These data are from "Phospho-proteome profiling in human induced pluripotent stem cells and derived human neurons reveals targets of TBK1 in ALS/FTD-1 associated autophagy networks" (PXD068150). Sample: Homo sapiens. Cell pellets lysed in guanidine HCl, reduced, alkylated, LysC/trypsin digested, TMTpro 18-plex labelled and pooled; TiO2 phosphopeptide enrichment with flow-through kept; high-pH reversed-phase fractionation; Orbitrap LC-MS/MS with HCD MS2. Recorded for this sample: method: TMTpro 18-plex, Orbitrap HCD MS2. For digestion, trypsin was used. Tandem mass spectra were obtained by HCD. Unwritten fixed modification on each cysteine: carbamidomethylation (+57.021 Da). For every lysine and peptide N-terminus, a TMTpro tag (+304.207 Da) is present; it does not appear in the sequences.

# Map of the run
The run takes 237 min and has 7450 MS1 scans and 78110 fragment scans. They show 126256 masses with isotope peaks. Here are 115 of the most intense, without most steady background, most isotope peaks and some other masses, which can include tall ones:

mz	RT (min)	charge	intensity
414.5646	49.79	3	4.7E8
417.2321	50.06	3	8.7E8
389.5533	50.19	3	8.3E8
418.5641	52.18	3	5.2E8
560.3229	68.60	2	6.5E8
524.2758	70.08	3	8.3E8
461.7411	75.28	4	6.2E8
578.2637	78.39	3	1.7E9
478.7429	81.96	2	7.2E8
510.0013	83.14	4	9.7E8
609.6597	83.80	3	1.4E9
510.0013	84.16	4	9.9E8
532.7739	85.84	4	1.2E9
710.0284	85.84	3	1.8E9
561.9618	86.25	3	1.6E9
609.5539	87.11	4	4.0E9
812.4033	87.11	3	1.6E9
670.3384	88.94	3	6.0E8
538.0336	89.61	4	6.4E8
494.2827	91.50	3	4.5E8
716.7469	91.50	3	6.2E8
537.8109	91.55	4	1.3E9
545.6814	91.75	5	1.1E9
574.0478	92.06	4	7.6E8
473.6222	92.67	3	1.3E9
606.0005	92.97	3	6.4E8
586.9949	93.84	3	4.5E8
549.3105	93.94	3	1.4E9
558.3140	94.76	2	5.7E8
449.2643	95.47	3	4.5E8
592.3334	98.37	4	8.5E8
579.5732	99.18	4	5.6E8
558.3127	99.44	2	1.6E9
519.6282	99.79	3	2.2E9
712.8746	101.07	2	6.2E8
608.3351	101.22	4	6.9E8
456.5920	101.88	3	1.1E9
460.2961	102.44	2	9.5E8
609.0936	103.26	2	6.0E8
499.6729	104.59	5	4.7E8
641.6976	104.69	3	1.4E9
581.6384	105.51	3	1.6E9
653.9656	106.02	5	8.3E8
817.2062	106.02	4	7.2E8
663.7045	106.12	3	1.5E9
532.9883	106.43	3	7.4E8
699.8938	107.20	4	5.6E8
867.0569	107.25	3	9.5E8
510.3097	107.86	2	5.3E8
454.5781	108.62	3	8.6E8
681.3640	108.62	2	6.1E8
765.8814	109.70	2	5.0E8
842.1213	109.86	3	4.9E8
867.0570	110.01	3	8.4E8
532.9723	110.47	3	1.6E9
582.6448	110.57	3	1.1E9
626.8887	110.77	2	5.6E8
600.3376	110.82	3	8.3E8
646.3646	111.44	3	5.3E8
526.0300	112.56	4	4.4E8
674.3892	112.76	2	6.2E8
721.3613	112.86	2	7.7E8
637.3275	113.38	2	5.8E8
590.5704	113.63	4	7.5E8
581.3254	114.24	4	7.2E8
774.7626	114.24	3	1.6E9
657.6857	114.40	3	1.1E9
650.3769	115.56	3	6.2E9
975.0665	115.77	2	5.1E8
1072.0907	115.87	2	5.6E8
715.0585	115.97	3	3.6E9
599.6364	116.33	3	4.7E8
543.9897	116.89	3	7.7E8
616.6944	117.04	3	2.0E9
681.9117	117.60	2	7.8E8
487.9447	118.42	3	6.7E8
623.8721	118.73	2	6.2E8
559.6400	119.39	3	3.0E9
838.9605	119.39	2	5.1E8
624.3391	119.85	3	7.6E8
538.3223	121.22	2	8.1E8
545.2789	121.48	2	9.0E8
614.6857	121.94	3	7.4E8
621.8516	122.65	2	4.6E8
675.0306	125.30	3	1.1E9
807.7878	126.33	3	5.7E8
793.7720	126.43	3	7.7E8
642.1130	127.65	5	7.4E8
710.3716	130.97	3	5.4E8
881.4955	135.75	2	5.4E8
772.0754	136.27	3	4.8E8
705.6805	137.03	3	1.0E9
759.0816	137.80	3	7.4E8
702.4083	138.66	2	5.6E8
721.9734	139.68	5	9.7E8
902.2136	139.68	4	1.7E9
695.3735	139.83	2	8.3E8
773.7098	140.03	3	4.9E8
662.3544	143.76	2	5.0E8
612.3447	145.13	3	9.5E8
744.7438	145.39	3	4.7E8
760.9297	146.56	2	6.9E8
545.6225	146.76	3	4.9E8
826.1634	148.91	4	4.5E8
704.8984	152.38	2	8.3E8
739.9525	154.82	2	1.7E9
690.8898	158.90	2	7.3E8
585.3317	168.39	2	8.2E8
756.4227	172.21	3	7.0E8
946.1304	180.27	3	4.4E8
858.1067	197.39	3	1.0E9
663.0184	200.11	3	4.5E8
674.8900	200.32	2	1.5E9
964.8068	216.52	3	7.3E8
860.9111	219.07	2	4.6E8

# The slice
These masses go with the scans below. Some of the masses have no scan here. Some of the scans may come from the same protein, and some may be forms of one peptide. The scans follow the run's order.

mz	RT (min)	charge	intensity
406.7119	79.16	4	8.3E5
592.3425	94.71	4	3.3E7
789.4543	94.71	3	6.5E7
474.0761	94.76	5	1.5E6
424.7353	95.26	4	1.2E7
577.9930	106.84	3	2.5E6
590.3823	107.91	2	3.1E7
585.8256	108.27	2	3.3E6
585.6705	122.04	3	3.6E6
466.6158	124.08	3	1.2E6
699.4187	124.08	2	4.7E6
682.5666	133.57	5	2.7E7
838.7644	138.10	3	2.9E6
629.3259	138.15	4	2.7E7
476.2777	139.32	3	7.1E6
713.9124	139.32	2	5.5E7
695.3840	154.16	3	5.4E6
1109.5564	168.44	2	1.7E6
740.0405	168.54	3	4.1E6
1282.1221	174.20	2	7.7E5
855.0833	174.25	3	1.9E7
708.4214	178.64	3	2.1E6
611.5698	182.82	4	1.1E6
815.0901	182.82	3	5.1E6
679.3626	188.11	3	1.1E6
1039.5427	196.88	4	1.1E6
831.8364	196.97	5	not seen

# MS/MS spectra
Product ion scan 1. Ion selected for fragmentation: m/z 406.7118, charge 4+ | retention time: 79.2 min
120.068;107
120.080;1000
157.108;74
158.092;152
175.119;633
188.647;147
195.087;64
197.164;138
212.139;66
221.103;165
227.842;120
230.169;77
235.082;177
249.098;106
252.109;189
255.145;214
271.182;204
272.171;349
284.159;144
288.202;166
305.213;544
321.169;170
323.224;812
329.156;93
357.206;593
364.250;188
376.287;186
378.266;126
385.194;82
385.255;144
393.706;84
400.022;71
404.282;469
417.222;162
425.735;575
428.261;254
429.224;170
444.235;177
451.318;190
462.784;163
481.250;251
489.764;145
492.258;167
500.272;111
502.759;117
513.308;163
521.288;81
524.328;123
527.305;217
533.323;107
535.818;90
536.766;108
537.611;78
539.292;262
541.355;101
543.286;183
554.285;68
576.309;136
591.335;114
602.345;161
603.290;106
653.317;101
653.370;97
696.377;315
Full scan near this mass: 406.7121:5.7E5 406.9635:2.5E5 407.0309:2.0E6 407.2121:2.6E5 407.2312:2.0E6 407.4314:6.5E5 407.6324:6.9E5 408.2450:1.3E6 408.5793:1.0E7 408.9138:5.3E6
Candidates, best first:
#1 NHETAFQGM[Oxidation]LR	0.70
Source protein: Induced myeloid leukemia cell differentiation protein Mcl-1 (MCL1, Q07820), if the peptide is right
Ion assignments: immonium F at 120.080, y1 at 175.119, tag ion at 305.213, b2-NH3 at 539.292, y4-CH4SO at 428.261, b5 2+ at 429.224, y4 at 492.258, y2 at 288.202, y1-NH3 at 158.092, b6 2+ at 502.759, y10 2+ at 603.290, b4 2+ at 393.706, b4-NH3 2+ at 385.194, y1-H2O at 157.108

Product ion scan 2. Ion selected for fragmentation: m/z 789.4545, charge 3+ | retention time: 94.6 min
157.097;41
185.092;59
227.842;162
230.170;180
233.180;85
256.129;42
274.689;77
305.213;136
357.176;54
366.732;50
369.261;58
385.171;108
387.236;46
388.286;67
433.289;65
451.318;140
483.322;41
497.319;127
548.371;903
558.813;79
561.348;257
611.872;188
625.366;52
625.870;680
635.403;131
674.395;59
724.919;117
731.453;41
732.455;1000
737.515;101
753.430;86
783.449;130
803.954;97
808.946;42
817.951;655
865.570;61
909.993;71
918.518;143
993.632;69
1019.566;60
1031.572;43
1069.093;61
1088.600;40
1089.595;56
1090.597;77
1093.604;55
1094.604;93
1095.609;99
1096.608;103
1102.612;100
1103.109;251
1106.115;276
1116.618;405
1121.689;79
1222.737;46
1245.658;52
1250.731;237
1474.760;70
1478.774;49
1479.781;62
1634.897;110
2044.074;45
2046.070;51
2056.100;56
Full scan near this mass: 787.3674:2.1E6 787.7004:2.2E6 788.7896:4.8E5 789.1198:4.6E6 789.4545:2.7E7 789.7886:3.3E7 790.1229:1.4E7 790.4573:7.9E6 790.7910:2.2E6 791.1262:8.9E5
Candidates, best first:
#1 KQQQEPTGEPSPK	0.99
Source protein: High mobility group protein HMGI-C (HMGA2, P52926)
Ion assignments: y4 at 732.455, y2 at 548.371, b5 2+ at 625.870, b9 2+ at 817.951, y8 at 1116.618, b4 2+ at 561.348, b5 at 1250.731, y6 at 918.518, y1 at 451.318, tag ion at 305.213, y3 at 635.403, precursor-H2O 3+ at 783.449, b3 2+ at 497.319, b7 2+ at 724.919, b9 at 1634.897, int(EPTG) at 385.171, b1 at 737.515, b8 2+ at 753.430, y8 2+ at 558.813, b4 at 1121.689, y2 2+ at 274.689, b11 2+ at 909.993, b3 at 993.632, b2 2+ at 433.289, b2 at 865.570, y7 at 1019.566, int(PS) at 185.092, b6 2+ at 674.395, b1 2+ at 369.261, y9 at 1245.658, y4 2+ at 366.732, a5 at 1222.737, int(PTG) at 256.129, b9-H2O 2+ at 808.946, int(PS-CO) at 157.097

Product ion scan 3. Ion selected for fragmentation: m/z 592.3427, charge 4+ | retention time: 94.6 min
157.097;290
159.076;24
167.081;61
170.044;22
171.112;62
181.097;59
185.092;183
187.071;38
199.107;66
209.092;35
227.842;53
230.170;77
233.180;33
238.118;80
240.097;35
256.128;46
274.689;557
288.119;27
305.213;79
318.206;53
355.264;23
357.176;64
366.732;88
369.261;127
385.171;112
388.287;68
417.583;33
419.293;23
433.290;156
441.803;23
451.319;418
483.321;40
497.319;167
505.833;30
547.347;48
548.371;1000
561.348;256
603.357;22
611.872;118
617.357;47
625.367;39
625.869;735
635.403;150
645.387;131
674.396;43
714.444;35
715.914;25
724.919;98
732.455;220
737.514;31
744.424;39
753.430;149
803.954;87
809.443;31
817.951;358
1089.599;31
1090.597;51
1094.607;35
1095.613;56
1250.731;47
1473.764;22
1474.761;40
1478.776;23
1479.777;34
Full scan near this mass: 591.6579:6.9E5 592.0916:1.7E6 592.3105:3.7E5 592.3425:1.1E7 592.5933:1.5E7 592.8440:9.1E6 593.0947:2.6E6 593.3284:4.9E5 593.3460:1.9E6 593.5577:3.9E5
Same neutral mass as scan 2, at another charge and at about the same time. The peaks in common include that scan's b8 2+, b9 2+, y1, y2, y2 2+, y3, y4 and y4 2+.
Candidates, best first:
#1 KQQQEPTGEPSPK	0.99
Source protein: High mobility group protein HMGI-C (HMGA2, P52926)
Ion assignments: y2 at 548.371, b5 2+ at 625.869, y2 2+ at 274.689, y1 at 451.319, b9 2+ at 817.951, int(PS-CO) at 157.097, b4 2+ at 561.348, y4 at 732.455, int(PS) at 185.092, b3 2+ at 497.319, b2 2+ at 433.290, y3 at 635.403, b8 2+ at 753.430, b1 2+ at 369.261, int(EPTG) at 385.171, b7 2+ at 724.919, y4 2+ at 366.732, int(PTG-H2O) at 238.118, tag ion at 305.213, int(PT) at 199.107, int(PT-CO) at 171.112, int(PS-H2O) at 167.081, int(PT-H2O) at 181.097, y3 2+ at 318.206, b5 at 1250.731, b5-NH3 2+ at 617.357, int(PTG) at 256.128, b6 2+ at 674.396, b8-H2O 2+ at 744.424, int(GE) at 187.071, y4-H2O at 714.444, b1 at 737.514, b9-NH3 2+ at 809.443, int(TGE) at 288.119, b7-H2O 2+ at 715.914, int(TG) at 159.076

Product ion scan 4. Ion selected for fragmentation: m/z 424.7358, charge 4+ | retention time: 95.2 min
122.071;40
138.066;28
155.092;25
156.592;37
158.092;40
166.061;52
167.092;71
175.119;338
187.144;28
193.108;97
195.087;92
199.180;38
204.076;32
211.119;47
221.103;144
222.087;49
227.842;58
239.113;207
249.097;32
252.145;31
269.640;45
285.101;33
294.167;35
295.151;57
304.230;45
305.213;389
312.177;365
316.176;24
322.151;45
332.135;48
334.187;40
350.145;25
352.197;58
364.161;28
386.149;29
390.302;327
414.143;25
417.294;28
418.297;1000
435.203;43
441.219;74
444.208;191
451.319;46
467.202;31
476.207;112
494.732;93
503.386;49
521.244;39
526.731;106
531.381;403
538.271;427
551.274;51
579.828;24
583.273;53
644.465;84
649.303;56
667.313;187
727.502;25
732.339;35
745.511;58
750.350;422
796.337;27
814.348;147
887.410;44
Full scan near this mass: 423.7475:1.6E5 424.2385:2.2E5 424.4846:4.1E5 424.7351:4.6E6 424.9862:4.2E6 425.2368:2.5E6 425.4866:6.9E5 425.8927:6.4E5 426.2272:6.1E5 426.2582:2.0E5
Candidates, best first:
#1 LILTHM[Oxidation]EPEHR	0.99
Source protein: TELO2-interacting protein 2 (TTI2, Q6NXR4)
Ion assignments: b1 at 418.297, y4 at 538.271, y6-CH4SO at 750.350, b2 at 531.381, tag ion at 305.213, y2 at 312.177, y1 at 175.119, a1 at 390.302, int(TH) at 239.113, y7-CH4SO 2+ at 444.208, y5 at 667.313, y6 at 814.348, int(TH-H2O) at 221.103, y7 2+ at 476.207, y8 2+ at 526.731, y8-CH4SO 2+ at 494.732, b3 at 644.465, y3 at 441.219, int(LTH) at 352.197, b4 at 745.511, y2-NH3 at 295.151, y5-H2O at 649.303, y9 2+ at 583.273, y9-CH4SO 2+ at 551.274, a2 at 503.386, int(TH-CO) at 211.119, y4 2+ at 269.640, y7-CH4SO at 887.410, y1-NH3 at 158.092, int(LTH-H2O) at 334.187, y4-NH3 at 521.244, y2 2+ at 156.592, y2-H2O at 294.167, int(HM[Oxidation]) at 285.101, y7-H2O 2+ at 467.202, int(THM[Oxidation]) at 386.149, int(PEH) at 364.161, y6-H2O at 796.337, int(HM[Oxidation]E) at 414.143, b4-H2O at 727.502, b7 2+ at 579.828

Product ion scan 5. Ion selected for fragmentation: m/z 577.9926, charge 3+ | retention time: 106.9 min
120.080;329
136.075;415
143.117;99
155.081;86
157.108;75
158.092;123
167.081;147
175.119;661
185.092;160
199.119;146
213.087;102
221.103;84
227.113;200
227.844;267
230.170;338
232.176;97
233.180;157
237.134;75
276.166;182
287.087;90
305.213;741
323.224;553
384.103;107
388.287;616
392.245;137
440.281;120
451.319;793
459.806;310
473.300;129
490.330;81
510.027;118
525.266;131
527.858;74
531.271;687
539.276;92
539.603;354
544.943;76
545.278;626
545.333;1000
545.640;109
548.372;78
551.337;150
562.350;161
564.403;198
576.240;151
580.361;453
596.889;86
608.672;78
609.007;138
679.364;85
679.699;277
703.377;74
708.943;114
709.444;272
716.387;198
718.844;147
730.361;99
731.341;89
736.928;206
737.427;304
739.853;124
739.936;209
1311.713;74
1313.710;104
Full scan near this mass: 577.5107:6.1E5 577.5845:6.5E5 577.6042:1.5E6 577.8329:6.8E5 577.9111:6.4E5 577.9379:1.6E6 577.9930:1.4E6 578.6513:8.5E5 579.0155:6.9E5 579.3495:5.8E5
Candidates, best first: not identified

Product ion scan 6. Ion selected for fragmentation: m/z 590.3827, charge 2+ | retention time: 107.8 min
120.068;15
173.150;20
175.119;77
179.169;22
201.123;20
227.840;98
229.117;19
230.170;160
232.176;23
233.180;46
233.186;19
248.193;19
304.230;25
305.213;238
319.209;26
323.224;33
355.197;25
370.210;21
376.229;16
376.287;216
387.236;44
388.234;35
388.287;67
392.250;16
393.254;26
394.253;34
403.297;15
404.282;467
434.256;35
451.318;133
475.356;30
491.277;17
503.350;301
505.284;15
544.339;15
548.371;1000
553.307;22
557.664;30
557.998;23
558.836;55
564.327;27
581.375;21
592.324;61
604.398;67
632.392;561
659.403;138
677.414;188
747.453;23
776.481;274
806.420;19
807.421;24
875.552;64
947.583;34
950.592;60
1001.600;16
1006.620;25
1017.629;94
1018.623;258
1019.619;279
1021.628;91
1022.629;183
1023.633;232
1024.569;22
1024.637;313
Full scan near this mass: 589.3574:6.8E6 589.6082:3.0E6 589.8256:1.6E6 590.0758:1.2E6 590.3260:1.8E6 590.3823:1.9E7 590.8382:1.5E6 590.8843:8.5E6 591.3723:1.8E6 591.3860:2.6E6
Candidates, best first: unknown

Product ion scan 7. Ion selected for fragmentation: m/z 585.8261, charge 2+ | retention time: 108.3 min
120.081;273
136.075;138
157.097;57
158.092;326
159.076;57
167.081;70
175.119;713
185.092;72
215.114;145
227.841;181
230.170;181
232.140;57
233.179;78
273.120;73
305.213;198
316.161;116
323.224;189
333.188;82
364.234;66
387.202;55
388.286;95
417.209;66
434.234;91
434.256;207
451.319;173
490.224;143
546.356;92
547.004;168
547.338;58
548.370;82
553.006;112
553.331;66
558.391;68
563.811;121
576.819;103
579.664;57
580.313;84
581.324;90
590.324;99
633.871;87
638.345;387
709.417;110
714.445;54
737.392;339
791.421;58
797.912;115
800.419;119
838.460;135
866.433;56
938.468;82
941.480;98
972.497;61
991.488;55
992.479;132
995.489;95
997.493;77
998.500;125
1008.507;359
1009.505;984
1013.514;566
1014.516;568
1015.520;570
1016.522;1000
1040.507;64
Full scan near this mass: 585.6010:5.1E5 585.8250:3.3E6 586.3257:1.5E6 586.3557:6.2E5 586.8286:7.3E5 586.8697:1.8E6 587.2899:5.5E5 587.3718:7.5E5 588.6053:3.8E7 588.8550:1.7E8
Candidates, best first:
#1 EFGVTTGR	0.99
Source protein: Adenylosuccinate synthetase isozyme 2 (ADSS2, P30520)
Ion assignments: y1 at 175.119, b3 at 638.345, y7 at 737.392, y1-NH3 at 158.092, immonium F at 120.081, b1 at 434.256, tag ion at 305.213, y2-NH3 at 215.114, b5 at 838.460, y3-NH3 at 316.161, precursor-H2O 2+ at 576.819, y6 at 590.324, y4 at 434.234, b2 at 581.324, y3 at 333.188, a2 at 553.331, y4-NH3 at 417.209, y2 at 232.140

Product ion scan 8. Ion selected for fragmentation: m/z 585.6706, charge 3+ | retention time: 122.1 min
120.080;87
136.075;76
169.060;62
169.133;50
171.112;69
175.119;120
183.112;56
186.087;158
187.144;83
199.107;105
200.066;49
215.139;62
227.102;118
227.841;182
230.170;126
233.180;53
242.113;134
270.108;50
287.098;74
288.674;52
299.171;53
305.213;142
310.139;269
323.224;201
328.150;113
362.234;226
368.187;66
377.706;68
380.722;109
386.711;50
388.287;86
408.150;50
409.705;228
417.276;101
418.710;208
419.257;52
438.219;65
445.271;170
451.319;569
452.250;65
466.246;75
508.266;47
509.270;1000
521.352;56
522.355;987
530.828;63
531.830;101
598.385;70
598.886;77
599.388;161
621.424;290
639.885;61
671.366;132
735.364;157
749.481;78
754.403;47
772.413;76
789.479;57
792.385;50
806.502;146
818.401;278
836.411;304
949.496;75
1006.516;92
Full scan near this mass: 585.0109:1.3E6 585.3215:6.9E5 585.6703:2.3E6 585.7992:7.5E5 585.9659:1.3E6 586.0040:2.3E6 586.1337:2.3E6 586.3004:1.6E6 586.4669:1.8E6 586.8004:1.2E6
Candidates, best first:
#1 GM[Oxidation]PETLGQVAK	0.99
Source protein: TELO2-interacting protein 2 (TTI2, Q6NXR4)
Ion assignments: b2 at 509.270, y2 at 522.355, y1 at 451.319, b5 at 836.411, y3 at 621.424, b5-H2O at 818.401, int(PET-H2O) at 310.139, b1 at 362.234, b2-CH4SO at 445.271, int(GQ) at 186.087, b4 at 735.364, y5 at 806.502, tag ion at 305.213, b4-CH4SO at 671.366, int(PE) at 227.102, int(PET) at 328.150, int(PE-CO) at 199.107, b7 at 1006.516, int(TL-CO) at 187.144, y4 at 749.481, b5-CH4SO at 772.413, b6 at 949.496, int(LG) at 171.112, int(TL) at 215.139, y5-NH3 at 789.479, int(LGQ) at 299.171

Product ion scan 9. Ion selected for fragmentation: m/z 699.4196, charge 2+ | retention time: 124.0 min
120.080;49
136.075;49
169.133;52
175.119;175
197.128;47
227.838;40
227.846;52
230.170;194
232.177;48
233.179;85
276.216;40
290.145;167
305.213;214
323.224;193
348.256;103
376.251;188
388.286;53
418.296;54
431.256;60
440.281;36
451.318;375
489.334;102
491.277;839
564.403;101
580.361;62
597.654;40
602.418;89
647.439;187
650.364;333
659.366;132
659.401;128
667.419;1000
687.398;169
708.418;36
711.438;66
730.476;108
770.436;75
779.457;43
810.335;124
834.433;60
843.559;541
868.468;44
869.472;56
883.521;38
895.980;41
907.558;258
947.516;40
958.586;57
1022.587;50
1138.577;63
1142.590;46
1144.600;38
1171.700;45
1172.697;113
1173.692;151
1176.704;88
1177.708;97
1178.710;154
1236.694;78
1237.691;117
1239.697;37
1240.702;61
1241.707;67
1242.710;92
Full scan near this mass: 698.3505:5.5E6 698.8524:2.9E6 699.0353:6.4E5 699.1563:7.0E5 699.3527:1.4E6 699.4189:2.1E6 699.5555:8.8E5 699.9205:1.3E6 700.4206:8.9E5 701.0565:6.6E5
Candidates, best first:
#1 ADPVM[Oxidation]IK	0.99
Source protein: Glutamyl-tRNA(Gln) amidotransferase subunit B, mitochondrial (GATB, O75879)
Ion assignments: precursor-CH4SO 2+ at 667.419, b2 at 491.277, y5-CH4SO at 843.559, y1 at 451.318, y5 at 907.558, tag ion at 305.213, b1 at 376.251, y3-CH4SO at 647.439, b4 at 687.398, a4 at 659.401, a1 at 348.256, y2 at 564.403, b5-CH4SO at 770.436, y3 at 711.438, b5 at 834.433, y6-CH4SO at 958.586, y6 at 1022.587, b6 at 947.516, b6-CH4SO at 883.521

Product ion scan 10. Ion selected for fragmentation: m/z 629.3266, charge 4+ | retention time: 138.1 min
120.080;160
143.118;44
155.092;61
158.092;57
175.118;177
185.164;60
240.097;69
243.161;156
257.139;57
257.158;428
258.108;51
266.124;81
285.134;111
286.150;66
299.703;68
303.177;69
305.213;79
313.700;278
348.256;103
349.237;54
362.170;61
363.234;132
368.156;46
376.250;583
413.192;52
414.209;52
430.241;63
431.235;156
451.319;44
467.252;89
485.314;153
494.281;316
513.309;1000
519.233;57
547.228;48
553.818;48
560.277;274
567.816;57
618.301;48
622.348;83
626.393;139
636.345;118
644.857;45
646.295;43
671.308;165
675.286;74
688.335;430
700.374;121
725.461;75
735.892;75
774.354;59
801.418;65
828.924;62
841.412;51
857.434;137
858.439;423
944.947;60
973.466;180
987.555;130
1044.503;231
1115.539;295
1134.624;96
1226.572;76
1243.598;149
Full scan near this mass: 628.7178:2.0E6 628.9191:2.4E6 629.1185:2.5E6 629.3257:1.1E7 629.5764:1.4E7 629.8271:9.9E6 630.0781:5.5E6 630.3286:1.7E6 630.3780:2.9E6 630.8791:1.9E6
Candidates, best first:
#1 AHIVFDFHQAADGIQEQQR	0.99
Source protein: Adenylosuccinate synthetase isozyme 2 (ADSS2, P30520)
Ion assignments: b2 at 513.309, b1 at 376.250, y5 at 688.335, b2 2+ at 257.158, y7 at 858.439, b6 2+ at 494.281, y10 at 1115.539, b3 2+ at 313.700, y4 at 560.277, y9 at 1044.503, y8 at 973.466, y1 at 175.118, y5-NH3 at 671.308, immonium F at 120.080, y3 at 431.235, a2 at 485.314, y11 at 1243.598, b3 at 626.393, b13 2+ at 857.434, b4 2+ at 363.234, b6 at 987.555, b9 2+ at 700.374, b8 2+ at 636.345, int(FH) at 285.134, a1 at 348.256, b7 at 1134.624, b9 3+ at 467.252, int(HQ) at 266.124, tag ion at 305.213, y11-NH3 at 1226.572, b4 at 725.461, b10 2+ at 735.892, y2 at 303.177, int(QE-H2O) at 240.097, y2-NH3 at 286.150, y6 at 801.418, b12 2+ at 828.924, int(VFD) at 362.170, y16 2+ at 944.947, int(FH-CO) at 257.139, y1-NH3 at 158.092, b7 2+ at 567.816, y3-NH3 at 414.209, int(FHQ) at 413.192, y7-NH3 at 841.412, int(QE) at 258.108, int(FDFH) at 547.228

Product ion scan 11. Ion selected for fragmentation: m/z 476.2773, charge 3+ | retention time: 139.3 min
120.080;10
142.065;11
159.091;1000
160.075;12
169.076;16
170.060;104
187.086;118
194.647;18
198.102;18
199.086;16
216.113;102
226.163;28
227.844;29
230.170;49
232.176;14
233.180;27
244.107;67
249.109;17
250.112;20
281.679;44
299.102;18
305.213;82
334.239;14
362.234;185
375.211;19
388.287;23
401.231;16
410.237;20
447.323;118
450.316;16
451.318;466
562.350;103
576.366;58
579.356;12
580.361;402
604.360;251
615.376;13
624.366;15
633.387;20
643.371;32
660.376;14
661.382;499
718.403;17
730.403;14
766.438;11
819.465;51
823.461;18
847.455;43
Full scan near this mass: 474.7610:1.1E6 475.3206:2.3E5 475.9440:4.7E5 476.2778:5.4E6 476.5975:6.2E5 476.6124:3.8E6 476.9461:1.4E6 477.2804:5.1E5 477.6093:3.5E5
Candidates, best first:
#1 GLEGWEK	0.95
Source protein: Adenylosuccinate synthetase isozyme 2 (ADSS2, P30520)
Ion assignments: immonium W at 159.091, b4 at 661.382, y1 at 451.318, y2 at 580.361, b3 at 604.360, b1 at 362.234, a2 at 447.323, y2-H2O at 562.350, int(GW-CO) at 216.113, tag ion at 305.213, int(GW) at 244.107, a3 at 576.366, a5 at 819.465, y2-H2O 2+ at 281.679, b5 at 847.455, b4-H2O at 643.371, y1 2+ at 226.163, a4 at 633.387, y3-NH3 2+ at 375.211, y4 at 823.461, a1 at 334.239, y3 at 766.438

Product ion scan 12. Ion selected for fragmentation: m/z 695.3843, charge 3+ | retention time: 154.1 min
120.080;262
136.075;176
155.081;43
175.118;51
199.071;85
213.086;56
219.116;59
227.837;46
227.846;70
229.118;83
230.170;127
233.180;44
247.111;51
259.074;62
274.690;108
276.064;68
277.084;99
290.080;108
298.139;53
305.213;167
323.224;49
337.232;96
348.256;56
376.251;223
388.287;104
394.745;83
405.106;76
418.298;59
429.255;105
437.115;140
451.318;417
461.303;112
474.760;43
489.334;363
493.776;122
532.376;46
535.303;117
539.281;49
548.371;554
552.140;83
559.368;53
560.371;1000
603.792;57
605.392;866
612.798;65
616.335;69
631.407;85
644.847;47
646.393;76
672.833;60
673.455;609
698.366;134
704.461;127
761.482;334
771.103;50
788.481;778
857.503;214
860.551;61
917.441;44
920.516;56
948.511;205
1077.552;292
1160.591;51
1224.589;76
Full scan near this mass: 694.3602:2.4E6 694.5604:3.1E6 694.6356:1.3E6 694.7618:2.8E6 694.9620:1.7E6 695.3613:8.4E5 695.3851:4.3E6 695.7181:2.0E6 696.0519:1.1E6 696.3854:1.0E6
Candidates, best first:
#1 ALALDCEM[Oxidation]VGVGPK	0.99
Source protein: RNA exonuclease 4 (REXO4, Q9GZR2)
Ion assignments: b3 at 560.371, y3 at 605.392, b5 at 788.481, b4 at 673.455, y2 at 548.371, y1 at 451.318, b2 at 489.334, y5 at 761.482, b7 at 1077.552, b1 at 376.251, b6 at 948.511, tag ion at 305.213, int(CEM[Oxidation]) at 437.115, y4 at 704.461, y2 2+ at 274.690, int(CE) at 290.080, int(EM[Oxidation]) at 277.084, int(LD) at 229.118, int(DCEM[Oxidation]) at 552.140, b8 at 1224.589, int(DCE) at 405.106, int(DC) at 276.064, int(EM[Oxidation]-H2O) at 259.074, y6 at 860.551, int(M[Oxidation]V-CO) at 219.116, a6 at 920.516, a1 at 348.256, int(M[Oxidation]V) at 247.111, b8-CH4SO at 1160.591, a3 at 532.376, int(GP) at 155.081

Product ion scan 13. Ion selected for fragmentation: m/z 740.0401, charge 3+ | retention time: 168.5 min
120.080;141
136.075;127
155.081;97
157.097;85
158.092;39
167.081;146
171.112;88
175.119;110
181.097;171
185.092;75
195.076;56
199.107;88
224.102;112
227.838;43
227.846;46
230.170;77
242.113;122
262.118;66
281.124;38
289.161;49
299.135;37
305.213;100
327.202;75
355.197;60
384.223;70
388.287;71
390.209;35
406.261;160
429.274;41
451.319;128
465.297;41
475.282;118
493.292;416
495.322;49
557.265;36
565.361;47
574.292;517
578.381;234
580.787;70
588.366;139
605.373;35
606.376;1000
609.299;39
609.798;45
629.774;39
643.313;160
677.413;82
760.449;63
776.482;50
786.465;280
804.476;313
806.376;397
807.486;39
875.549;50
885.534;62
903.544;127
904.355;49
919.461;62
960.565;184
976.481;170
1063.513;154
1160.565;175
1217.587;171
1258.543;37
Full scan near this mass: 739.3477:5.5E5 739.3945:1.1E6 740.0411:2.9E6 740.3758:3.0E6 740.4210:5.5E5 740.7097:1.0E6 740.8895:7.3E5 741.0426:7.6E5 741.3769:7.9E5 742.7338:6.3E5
Candidates, best first:
#1 TSLPTVGPSGLYS[Phospho]PSTNR	0.99
Source protein: Activating transcription factor 7-interacting protein 1 (ATF7IP, Q6VMQ6)
Ion assignments: b3 at 606.376, y5 at 574.292, b2 at 493.292, y7-H3PO4 at 806.376, b5 at 804.476, b5-H2O at 786.465, a3 at 578.381, b7 at 960.565, y11-H3PO4 at 1160.565, int(PT-H2O) at 181.097, y12-H3PO4 at 1217.587, y9-H3PO4 at 976.481, b1 at 406.261, y6-H3PO4 at 643.313, y10-H3PO4 at 1063.513, int(PS-H2O) at 167.081, b3-H2O at 588.366, immonium Y at 136.075, b6 at 903.544, int(GPS) at 242.113, b2-H2O at 475.282, int(GPS-H2O) at 224.102, y1 at 175.119, tag ion at 305.213, int(GP) at 155.081, int(GL) at 171.112, int(PT) at 199.107, int(VG) at 157.097, int(PS) at 185.092, y11-H3PO4 2+ at 580.787, y8-H3PO4 at 919.461, b6-H2O at 885.534, int(PTVG) at 355.197, a5 at 776.482, a6 at 875.549, y2 at 289.161, y7 at 904.355, y12-H3PO4 2+ iso1 at 609.798, a2 at 465.297, y11 2+ at 629.774, y1-NH3 at 158.092, y12-H3PO4 2+ at 609.299, int(GPSG) at 299.135, y11 at 1258.543, y5-NH3 at 557.265, y3 at 390.209

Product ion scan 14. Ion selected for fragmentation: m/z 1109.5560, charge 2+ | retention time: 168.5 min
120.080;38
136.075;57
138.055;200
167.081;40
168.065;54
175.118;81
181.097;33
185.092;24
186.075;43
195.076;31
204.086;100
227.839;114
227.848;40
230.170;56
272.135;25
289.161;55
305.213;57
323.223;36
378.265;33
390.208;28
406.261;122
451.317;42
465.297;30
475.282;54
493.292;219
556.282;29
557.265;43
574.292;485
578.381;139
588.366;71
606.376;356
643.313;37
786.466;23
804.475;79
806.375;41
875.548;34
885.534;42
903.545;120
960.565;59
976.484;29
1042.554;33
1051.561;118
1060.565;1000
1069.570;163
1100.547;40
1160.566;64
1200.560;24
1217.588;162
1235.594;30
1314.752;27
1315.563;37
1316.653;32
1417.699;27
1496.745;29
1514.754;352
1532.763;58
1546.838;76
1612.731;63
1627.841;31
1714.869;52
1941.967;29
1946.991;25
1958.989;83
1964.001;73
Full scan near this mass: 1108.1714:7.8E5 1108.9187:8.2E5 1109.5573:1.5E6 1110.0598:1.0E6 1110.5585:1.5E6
The same neutral mass as scan 13, at another charge and at about the same time. Recurring here: that scan's b3, b5, b6, b7, y1, y2, y3 and y5.
Candidates, best first:
#1 TSLPTVGPSGLYS[Phospho]PSTNR	0.99
Source protein: Activating transcription factor 7-interacting protein 1 (ATF7IP, Q6VMQ6)
Ion assignments: precursor-H3PO4 2+ at 1060.565, y5 at 574.292, b3 at 606.376, y15-H3PO4 at 1514.754, b2 at 493.292, y12-H3PO4 at 1217.588, a3 at 578.381, b1 at 406.261, b6 at 903.545, y1 at 175.118, b5 at 804.475, b13-H3PO4 at 1546.838, b3-H2O at 588.366, y11-H3PO4 at 1160.566, y15 at 1612.731, b7 at 960.565, tag ion at 305.213, immonium Y at 136.075, y2 at 289.161, b2-H2O at 475.282, y17-H3PO4 at 1714.869, y5-NH3 at 557.265, b6-H2O at 885.534, y7-H3PO4 at 806.375, int(PS-H2O) at 167.081, precursor-H2O 2+ at 1100.547, y6-H3PO4 at 643.313, y12 at 1315.563, a6 at 875.548, a1 at 378.265, y13-H3PO4 at 1316.653, y16-H3PO4 at 1627.841, a2 at 465.297, y9-H3PO4 at 976.484, y5-H2O at 556.282, y3 at 390.208, b11 at 1314.752, y14-H3PO4 at 1417.699, y2-NH3 at 272.135, int(PS) at 185.092, b5-H2O at 786.466

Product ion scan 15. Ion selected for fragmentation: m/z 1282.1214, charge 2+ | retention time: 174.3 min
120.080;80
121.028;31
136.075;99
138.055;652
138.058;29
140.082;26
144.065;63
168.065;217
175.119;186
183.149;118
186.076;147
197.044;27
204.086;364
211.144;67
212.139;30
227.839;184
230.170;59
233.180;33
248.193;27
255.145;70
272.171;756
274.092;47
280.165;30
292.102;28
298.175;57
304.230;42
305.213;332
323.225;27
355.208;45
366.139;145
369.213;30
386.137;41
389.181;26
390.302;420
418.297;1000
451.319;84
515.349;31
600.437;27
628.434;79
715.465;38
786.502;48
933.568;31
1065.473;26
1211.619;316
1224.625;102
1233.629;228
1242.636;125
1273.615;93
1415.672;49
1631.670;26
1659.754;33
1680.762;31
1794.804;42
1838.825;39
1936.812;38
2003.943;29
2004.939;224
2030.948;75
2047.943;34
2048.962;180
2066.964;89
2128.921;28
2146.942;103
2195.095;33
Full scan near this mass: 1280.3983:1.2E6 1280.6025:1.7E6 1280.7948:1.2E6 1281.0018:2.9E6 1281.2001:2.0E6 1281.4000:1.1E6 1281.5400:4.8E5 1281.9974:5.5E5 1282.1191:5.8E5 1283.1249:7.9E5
Candidates, best first:
#1 IPISAFSTSSAAEQNSNTT[Phospho]PR	0.80
Source protein: Activating transcription factor 7-interacting protein 1 (ATF7IP, Q6VMQ6), if the peptide is right
Ion assignments: b1 at 418.297, y2 at 272.171, a1 at 390.302, tag ion at 305.213, y1 at 175.119, precursor-NH3 2+ at 1273.615, immonium F at 120.080, b3 at 628.434, y2-NH3 at 255.145, int(PIS) at 298.175, b5 at 786.502, y3-H3PO4 at 355.208, b4 at 715.465, b2 at 515.349, b6 at 933.568, int(PIS-H2O) at 280.165, int(PISA) at 369.213, y20-NH3 at 2128.921, a3 at 600.437

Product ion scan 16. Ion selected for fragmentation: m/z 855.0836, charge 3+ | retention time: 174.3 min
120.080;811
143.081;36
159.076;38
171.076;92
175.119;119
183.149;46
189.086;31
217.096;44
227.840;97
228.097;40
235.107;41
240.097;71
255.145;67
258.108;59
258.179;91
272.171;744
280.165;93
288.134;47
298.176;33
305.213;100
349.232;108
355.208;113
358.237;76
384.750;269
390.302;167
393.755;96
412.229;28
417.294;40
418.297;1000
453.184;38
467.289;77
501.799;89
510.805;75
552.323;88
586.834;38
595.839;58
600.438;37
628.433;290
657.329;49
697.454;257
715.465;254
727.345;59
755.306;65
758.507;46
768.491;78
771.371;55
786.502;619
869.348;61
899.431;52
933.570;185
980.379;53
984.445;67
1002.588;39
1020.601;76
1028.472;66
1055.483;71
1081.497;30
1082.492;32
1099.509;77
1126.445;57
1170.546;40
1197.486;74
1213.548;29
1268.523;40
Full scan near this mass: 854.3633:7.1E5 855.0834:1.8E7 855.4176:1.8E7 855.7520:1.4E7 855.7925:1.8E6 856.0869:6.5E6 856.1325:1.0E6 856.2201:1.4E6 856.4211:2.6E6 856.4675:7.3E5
Candidates, best first:
#1 IPISAFSTSSAAEQNSNTT[Phospho]PR	0.99
Source protein: Activating transcription factor 7-interacting protein 1 (ATF7IP, Q6VMQ6)
Ion assignments: b1 at 418.297, immonium F at 120.080, y2 at 272.171, b5 at 786.502, b3 at 628.433, b4-H2O at 697.454, b4 at 715.465, b6 at 933.570, a1 at 390.302, y1 at 175.119, y3-H3PO4 at 355.208, tag ion at 305.213, int(PIS-H2O) at 280.165, int(ST-H2O) at 171.076, b5-H2O at 768.491, y10-H3PO4 at 1099.509, b7 at 1020.601, y10 at 1197.486, int(EQ-H2O) at 240.097, y2-NH3 at 255.145, y9-H3PO4 at 1028.472, y6 at 755.306, y7 at 869.348, int(EQ) at 258.108, y9 at 1126.445, y7-H3PO4 at 771.371, y8-NH3 at 980.379, y8-H3PO4 at 899.431, y6-H3PO4 at 657.329, a5 at 758.507, int(FS-H2O) at 217.096, int(FS) at 235.107, y11-H3PO4 at 1170.546, y11 at 1268.523, b7-H2O at 1002.588, y3 at 453.184, int(SA) at 159.076, a3 at 600.438, int(AA) at 143.081, int(PIS) at 298.176, int(ST) at 189.086

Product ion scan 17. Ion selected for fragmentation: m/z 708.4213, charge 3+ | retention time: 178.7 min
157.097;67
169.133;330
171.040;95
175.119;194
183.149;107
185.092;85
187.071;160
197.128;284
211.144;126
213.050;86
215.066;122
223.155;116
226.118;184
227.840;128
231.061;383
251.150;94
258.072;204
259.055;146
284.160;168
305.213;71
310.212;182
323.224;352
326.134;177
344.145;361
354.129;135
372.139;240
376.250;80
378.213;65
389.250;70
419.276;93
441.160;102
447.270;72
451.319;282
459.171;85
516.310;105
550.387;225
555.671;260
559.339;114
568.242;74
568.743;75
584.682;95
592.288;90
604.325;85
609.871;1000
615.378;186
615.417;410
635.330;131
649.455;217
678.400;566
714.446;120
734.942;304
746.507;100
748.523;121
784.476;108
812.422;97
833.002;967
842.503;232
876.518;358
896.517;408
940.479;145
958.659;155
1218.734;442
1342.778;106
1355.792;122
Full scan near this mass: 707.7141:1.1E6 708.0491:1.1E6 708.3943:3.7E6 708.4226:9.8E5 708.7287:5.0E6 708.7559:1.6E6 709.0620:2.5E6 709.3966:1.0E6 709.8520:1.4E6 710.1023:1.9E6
Candidates, best first:
#1 AAS[Phospho]VVQPQPLVVVK	0.99
Source protein: Bromodomain-containing protein 4 (BRD4, O60885)
Ion assignments: y1 at 451.319, b6-H3PO4 at 842.503, y2 at 550.387, y3 at 649.455, b4-H3PO4 at 615.378, y6 at 958.659, b6 at 940.479, y4 at 748.523, b5-H3PO4 at 714.446, b3-H3PO4 at 516.310, b5 at 812.422, b1 at 376.250, tag ion at 305.213

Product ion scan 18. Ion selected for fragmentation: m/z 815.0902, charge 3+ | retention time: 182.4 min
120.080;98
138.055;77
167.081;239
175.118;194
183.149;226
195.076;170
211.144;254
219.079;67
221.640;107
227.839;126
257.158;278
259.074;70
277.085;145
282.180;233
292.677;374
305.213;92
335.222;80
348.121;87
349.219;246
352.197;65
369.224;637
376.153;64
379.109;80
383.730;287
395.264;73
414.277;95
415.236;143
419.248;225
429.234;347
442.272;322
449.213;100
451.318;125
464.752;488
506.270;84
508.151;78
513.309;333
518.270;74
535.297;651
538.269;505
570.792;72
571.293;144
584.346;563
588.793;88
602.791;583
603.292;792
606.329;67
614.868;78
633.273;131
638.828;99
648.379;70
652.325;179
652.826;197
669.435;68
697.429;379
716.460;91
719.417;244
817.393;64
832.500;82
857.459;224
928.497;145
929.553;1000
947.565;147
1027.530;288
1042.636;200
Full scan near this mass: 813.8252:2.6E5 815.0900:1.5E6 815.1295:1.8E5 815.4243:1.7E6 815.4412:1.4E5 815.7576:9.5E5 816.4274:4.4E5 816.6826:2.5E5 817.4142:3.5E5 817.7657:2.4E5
Candidates, best first:
#1 HAALCAM[Oxidation]EVLPLALPS[Phospho]PPR	0.99
Source protein: ATPase family AAA domain-containing protein 2B (ATAD2B, Q9ULI0)
Ion assignments: y9-H3PO4 at 929.553, b8 2+ iso1 at 603.292, y5-H3PO4 at 535.297, y3 at 369.224, b8 2+ at 602.791, b3 at 584.346, b7 2+ at 538.269, b6 2+ at 464.752, b4 at 697.429, b3 2+ at 292.677, b5 2+ at 429.234, b2 at 513.309, b1 at 442.272, y9 at 1027.530, b2 2+ at 257.158, int(LP) at 211.144, b4 2+ at 349.219, y7-H3PO4 at 719.417, int(PLA) at 282.180, int(LP-CO) at 183.149, b5 at 857.459, y10-H3PO4 at 1042.636, b9 2+ iso1 at 652.826, y1 at 175.118, b9 2+ at 652.325, int(M[Oxidation]E) at 277.085, b6 at 928.497, y5 at 633.273, b1 2+ at 221.640, a1 at 414.277, tag ion at 305.213, int(AM[Oxidation]E) at 348.121, y8-H3PO4 at 832.500, int(CAM[Oxidation]) at 379.109, int(CAM[Oxidation]E) at 508.151, int(LPLA) at 395.264, y6-H3PO4 at 648.379, int(M[Oxidation]E-H2O) at 259.074, a4 at 669.435, int(AM[Oxidation]) at 219.079, y3-NH3 at 352.197, int(M[Oxidation]EV) at 376.153, y7 at 817.393

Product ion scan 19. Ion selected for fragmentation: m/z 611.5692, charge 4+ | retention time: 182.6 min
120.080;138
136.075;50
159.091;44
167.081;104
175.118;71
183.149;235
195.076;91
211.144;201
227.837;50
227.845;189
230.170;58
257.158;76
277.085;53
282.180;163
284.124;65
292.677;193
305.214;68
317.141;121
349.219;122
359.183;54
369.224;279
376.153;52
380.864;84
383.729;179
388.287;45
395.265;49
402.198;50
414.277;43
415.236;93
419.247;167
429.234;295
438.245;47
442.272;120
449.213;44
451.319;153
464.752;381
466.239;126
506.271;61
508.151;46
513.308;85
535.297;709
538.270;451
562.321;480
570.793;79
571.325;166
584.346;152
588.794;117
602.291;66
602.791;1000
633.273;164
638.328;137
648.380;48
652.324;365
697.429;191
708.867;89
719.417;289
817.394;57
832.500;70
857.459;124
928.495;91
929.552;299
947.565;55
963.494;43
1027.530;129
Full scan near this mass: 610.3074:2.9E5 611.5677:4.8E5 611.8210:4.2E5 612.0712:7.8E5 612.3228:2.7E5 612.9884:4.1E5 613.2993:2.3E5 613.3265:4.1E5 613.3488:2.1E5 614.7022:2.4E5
The same neutral mass as scan 18, at another charge and at about the same time. The peaks in common include scan 18's b7 2+, b8 2+, b9 2+, y1, y3, y5, y7 and y9.
Candidates, best first:
#1 HAALCAM[Oxidation]EVLPLALPS[Phospho]PPR	0.99
Source protein: ATPase family AAA domain-containing protein 2B (ATAD2B, Q9ULI0)
Ion assignments: b8 2+ at 602.791, y5-H3PO4 at 535.297, b7 2+ at 538.270, b6 2+ at 464.752, b9 2+ at 652.324, y9-H3PO4 at 929.552, b5 2+ at 429.234, y7-H3PO4 at 719.417, y3 at 369.224, int(LP-CO) at 183.149, int(LP) at 211.144, b3 2+ at 292.677, b4 at 697.429, y5 at 633.273, int(PLA) at 282.180, b3 at 584.346, y9 at 1027.530, b5 at 857.459, b4 2+ at 349.219, y5 2+ at 317.141, b1 at 442.272, b6 at 928.495, b10 2+ at 708.867, b2 at 513.308, b2 2+ at 257.158, y1 at 175.118, y8-H3PO4 at 832.500, tag ion at 305.214, y7 at 817.394, int(M[Oxidation]E) at 277.085, int(M[Oxidation]EV) at 376.153, int(LPLA) at 395.265, y6-H3PO4 at 648.380, y4-H3PO4 at 438.245, int(CAM[Oxidation]E) at 508.151, a1 at 414.277

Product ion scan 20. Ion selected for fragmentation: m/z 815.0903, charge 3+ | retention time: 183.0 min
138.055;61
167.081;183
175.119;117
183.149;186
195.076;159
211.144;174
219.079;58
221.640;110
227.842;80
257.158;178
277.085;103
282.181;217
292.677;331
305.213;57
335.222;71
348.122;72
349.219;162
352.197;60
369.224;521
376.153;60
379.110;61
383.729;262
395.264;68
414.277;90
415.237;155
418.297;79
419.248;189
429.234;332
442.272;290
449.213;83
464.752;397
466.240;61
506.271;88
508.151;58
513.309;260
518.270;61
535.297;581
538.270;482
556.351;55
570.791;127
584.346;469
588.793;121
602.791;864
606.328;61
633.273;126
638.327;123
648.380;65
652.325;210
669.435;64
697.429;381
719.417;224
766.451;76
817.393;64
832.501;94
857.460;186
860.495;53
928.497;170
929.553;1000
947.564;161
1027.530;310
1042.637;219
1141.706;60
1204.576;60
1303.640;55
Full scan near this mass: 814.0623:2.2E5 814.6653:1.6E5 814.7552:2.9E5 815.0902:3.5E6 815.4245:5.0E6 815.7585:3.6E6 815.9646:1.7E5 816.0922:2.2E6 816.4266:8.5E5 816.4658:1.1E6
The same precursor as scan 18. The peaks in common include that scan's b7 2+, b8 2+, b9 2+, y1, y3, y5, y7 and y9.
Candidates, best first:
#1 HAALCAM[Oxidation]EVLPLALPS[Phospho]PPR	0.99
Source protein: ATPase family AAA domain-containing protein 2B (ATAD2B, Q9ULI0)
Ion assignments: y9-H3PO4 at 929.553, b8 2+ at 602.791, y5-H3PO4 at 535.297, y3 at 369.224, b7 2+ at 538.270, b3 at 584.346, b6 2+ at 464.752, b4 at 697.429, b5 2+ at 429.234, b3 2+ at 292.677, y9 at 1027.530, b1 at 442.272, b2 at 513.309, y7-H3PO4 at 719.417, y10-H3PO4 at 1042.637, int(PLA) at 282.181, b9 2+ at 652.325, int(LP-CO) at 183.149, b5 at 857.460, b2 2+ at 257.158, int(LP) at 211.144, b6 at 928.497, b4 2+ at 349.219, y5 at 633.273, y1 at 175.119, b1 2+ at 221.640, int(M[Oxidation]E) at 277.085, y8-H3PO4 at 832.501, a1 at 414.277, int(AM[Oxidation]E) at 348.122, int(LPLA) at 395.264, y6-H3PO4 at 648.380, y7 at 817.393, a4 at 669.435, int(CAM[Oxidation]) at 379.110, y11-H3PO4 at 1141.706, int(M[Oxidation]EV) at 376.153, b8 at 1204.576, y3-NH3 at 352.197, int(AM[Oxidation]) at 219.079, int(CAM[Oxidation]E) at 508.151, tag ion at 305.213, a3 at 556.351, b9 at 1303.640

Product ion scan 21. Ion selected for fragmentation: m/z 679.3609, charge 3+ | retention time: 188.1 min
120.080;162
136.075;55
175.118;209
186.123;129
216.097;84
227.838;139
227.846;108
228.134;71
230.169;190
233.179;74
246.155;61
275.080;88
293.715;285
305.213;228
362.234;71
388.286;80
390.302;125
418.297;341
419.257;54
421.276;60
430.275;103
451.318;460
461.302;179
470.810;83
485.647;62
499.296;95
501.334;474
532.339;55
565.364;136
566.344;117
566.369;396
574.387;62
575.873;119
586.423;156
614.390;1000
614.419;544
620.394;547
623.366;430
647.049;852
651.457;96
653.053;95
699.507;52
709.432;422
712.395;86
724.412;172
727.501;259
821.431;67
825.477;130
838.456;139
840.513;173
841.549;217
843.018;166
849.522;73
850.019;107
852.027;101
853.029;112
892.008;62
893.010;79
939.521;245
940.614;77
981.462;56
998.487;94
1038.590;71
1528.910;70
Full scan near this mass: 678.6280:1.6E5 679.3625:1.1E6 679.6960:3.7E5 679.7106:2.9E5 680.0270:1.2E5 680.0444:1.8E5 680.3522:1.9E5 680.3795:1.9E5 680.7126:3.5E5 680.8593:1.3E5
Candidates, best first:
#1 LT[Phospho]ILNVCNTGDK	0.99
Source protein: Serine/threonine-protein kinase WNK2 (WNK2, Q9Y3S1)
Ion assignments: b3-H3PO4 at 614.419, b2-H3PO4 at 501.334, y1 at 451.318, y3 at 623.366, b1 at 418.297, b4-H3PO4 at 727.501, b5 at 939.521, tag ion at 305.213, b5-H3PO4 at 841.549, y4 at 724.412, y5 at 838.456, b4 at 825.477, a1 at 390.302, y2 at 566.344, y6 at 998.487, b3 at 712.395, b6-H3PO4 at 940.614, b6 at 1038.590, y5-NH3 at 821.431, y6-NH3 at 981.462

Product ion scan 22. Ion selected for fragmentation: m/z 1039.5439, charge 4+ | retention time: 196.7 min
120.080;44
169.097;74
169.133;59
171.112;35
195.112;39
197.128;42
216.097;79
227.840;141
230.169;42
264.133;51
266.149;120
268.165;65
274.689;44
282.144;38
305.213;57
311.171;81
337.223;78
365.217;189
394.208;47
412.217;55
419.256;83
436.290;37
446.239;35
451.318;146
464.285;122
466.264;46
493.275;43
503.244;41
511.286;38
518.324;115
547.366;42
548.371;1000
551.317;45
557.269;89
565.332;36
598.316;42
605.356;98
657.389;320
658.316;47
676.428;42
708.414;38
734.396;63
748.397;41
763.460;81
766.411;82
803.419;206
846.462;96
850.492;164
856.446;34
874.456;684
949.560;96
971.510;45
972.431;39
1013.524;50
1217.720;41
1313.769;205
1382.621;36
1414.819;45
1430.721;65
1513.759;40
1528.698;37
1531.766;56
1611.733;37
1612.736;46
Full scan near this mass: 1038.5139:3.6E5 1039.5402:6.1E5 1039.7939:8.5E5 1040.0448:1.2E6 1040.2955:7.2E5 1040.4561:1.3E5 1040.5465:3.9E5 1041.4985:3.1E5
Candidates, best first:
#1 NVSES[Phospho]APPSFQTPVNTVSSTNLVTPPAVVSSQPK	0.99
Source protein: Activating transcription factor 7-interacting protein 1 (ATF7IP, Q6VMQ6)
Ion assignments: y2 at 548.371, b6-H3PO4 at 874.456, y10 2+ at 657.389, b5-H3PO4 at 803.419, y10 at 1313.769, int(PPAV) at 365.217, y5 at 850.492, y1 at 451.318, int(PPAVV) at 464.285, int(APP) at 266.149, b2 at 518.324, b3 at 605.356, y6 at 949.560, int(PPSFQ) at 557.269, b1 at 419.256, int(PVN) at 311.171, y4 at 763.460, int(NT) at 216.097, int(AP) at 169.097, int(PAV) at 268.165, b11-H3PO4 at 1430.721, b4 at 734.396, int(PV-CO) at 169.133, tag ion at 305.213, b12-H3PO4 at 1531.766, int(TPVN) at 412.217, int(PPS-H2O) at 264.133, int(PPSFQT) at 658.316, b12-H2O iso1 at 1612.736, y11 at 1414.819, b7-H3PO4 at 971.510, int(PPAVVS) at 551.317, immonium F at 120.080, y2 2+ at 274.689, y3 at 676.428, int(PV) at 197.128, int(PVNTVS) at 598.316, b6 at 972.431, int(PP) at 195.112, int(PPS) at 282.144, int(PVNTV) at 511.286, b12-H2O at 1611.733, b11 at 1528.698, b10-H2O at 1382.621, int(AV) at 171.112

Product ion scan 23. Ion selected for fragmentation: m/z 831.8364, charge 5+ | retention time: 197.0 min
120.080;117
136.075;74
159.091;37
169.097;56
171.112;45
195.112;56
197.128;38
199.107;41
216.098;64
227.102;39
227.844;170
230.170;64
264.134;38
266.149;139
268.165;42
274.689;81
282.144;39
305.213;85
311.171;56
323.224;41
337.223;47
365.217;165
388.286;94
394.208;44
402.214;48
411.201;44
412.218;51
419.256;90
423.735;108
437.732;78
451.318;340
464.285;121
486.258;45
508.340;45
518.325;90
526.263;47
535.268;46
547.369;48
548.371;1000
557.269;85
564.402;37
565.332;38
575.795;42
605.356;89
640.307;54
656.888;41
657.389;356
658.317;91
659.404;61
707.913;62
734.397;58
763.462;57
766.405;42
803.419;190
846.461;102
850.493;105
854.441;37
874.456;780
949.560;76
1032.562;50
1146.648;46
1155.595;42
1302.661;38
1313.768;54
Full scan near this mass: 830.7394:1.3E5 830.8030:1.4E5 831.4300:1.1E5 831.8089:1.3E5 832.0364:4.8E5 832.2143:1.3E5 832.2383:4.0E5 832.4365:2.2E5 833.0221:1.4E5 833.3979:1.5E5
Same neutral mass as scan 22, at another charge and at about the same time. The peaks in common include scan 22's y1, y2, y2 2+, y4, y5, y6, y10 and y10 2+.
Candidates, best first:
#1 NVSES[Phospho]APPSFQTPVNTVSSTNLVTPPAVVSSQPK	0.90
Source protein: Activating transcription factor 7-interacting protein 1 (ATF7IP, Q6VMQ6)
Ion assignments: y2 at 548.371, b6-H3PO4 at 874.456, y10 2+ at 657.389, y1 at 451.318, b5-H3PO4 at 803.419, int(PPAV) at 365.217, int(APP) at 266.149, int(PPAVV) at 464.285, immonium F at 120.080, y5 at 850.493, int(PPSFQT) at 658.317, b2 at 518.325, b1 at 419.256, b3 at 605.356, tag ion at 305.213, int(PPSFQ) at 557.269, y2 2+ at 274.689, y6 at 949.560, int(NT) at 216.098, y11 2+ at 707.913, y3-NH3 at 659.404, b4 at 734.397, y4 at 763.462, int(PP) at 195.112, int(AP) at 169.097, int(PVN) at 311.171, y10 at 1313.768, int(TPVN) at 412.218, int(AV) at 171.112, b9-H3PO4 at 1155.595, int(PAV) at 268.165, int(TP) at 199.107, int(PPS) at 282.144, b10-H3PO4 at 1302.661, int(PPS-H2O) at 264.134, int(PV) at 197.128

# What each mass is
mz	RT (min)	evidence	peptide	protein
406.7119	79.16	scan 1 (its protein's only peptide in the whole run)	NHETAFQGM[Oxidation]LR (uncertain)	MCL1, if the peptide is right (rests on one peptide)
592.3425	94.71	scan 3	KQQQEPTGEPSPK	HMGA2
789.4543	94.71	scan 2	KQQQEPTGEPSPK	HMGA2
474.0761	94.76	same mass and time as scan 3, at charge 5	KQQQEPTGEPSPK	HMGA2
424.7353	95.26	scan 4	LILTHM[Oxidation]EPEHR	TTI2
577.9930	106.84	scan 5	no label	-
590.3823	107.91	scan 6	no label	-
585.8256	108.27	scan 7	EFGVTTGR	ADSS2
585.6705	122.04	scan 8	GM[Oxidation]PETLGQVAK	TTI2
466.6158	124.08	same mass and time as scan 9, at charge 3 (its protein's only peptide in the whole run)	ADPVM[Oxidation]IK	GATB (rests on one peptide)
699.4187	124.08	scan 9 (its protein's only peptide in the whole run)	ADPVM[Oxidation]IK	GATB (rests on one peptide)
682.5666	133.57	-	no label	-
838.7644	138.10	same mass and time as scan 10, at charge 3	AHIVFDFHQAADGIQEQQR	ADSS2
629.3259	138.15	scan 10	AHIVFDFHQAADGIQEQQR	ADSS2
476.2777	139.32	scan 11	GLEGWEK	ADSS2
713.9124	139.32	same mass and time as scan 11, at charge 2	GLEGWEK	ADSS2
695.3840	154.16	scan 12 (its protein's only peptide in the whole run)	ALALDCEM[Oxidation]VGVGPK	REXO4 (rests on one peptide)
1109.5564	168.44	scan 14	TSLPTVGPSGLYS[Phospho]PSTNR	ATF7IP
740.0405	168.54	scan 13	TSLPTVGPSGLYS[Phospho]PSTNR	ATF7IP
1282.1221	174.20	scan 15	IPISAFSTSSAAEQNSNTT[Phospho]PR (uncertain)	ATF7IP, if the peptide is right
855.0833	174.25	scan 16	IPISAFSTSSAAEQNSNTT[Phospho]PR	ATF7IP
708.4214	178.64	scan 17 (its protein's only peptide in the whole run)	AAS[Phospho]VVQPQPLVVVK	BRD4 (rests on one peptide)
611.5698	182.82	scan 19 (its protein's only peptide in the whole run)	HAALCAM[Oxidation]EVLPLALPS[Phospho]PPR	ATAD2B (rests on one peptide)
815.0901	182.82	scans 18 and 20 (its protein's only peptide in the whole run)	HAALCAM[Oxidation]EVLPLALPS[Phospho]PPR	ATAD2B (rests on one peptide)
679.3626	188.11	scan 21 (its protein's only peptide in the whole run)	LT[Phospho]ILNVCNTGDK	WNK2 (rests on one peptide)
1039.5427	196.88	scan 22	NVSES[Phospho]APPSFQTPVNTVSSTNLVTPPAVVSSQPK	ATF7IP
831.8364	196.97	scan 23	NVSES[Phospho]APPSFQTPVNTVSSTNLVTPPAVVSSQPK	ATF7IP

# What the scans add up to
- Scans 4 and 8: 2 peptides of TELO2-interacting protein 2 (TTI2, Q6NXR4). These scans cover residues 77-87 and 345-355 of its 508 residues.
- Scans 7, 10 and 11: 3 peptides of Adenylosuccinate synthetase isozyme 2 (ADSS2, P30520). These scans cover residues 119-125, 133-151 and 327-334 of its 456 residues.
- Scans 13, 14, 16, 22 and 23: 3 peptides of Activating transcription factor 7-interacting protein 1 (ATF7IP, Q6VMQ6). These scans cover residues 704-737, 887-904 and 911-931 of its 1270 residues. Scan 15 may belong here too.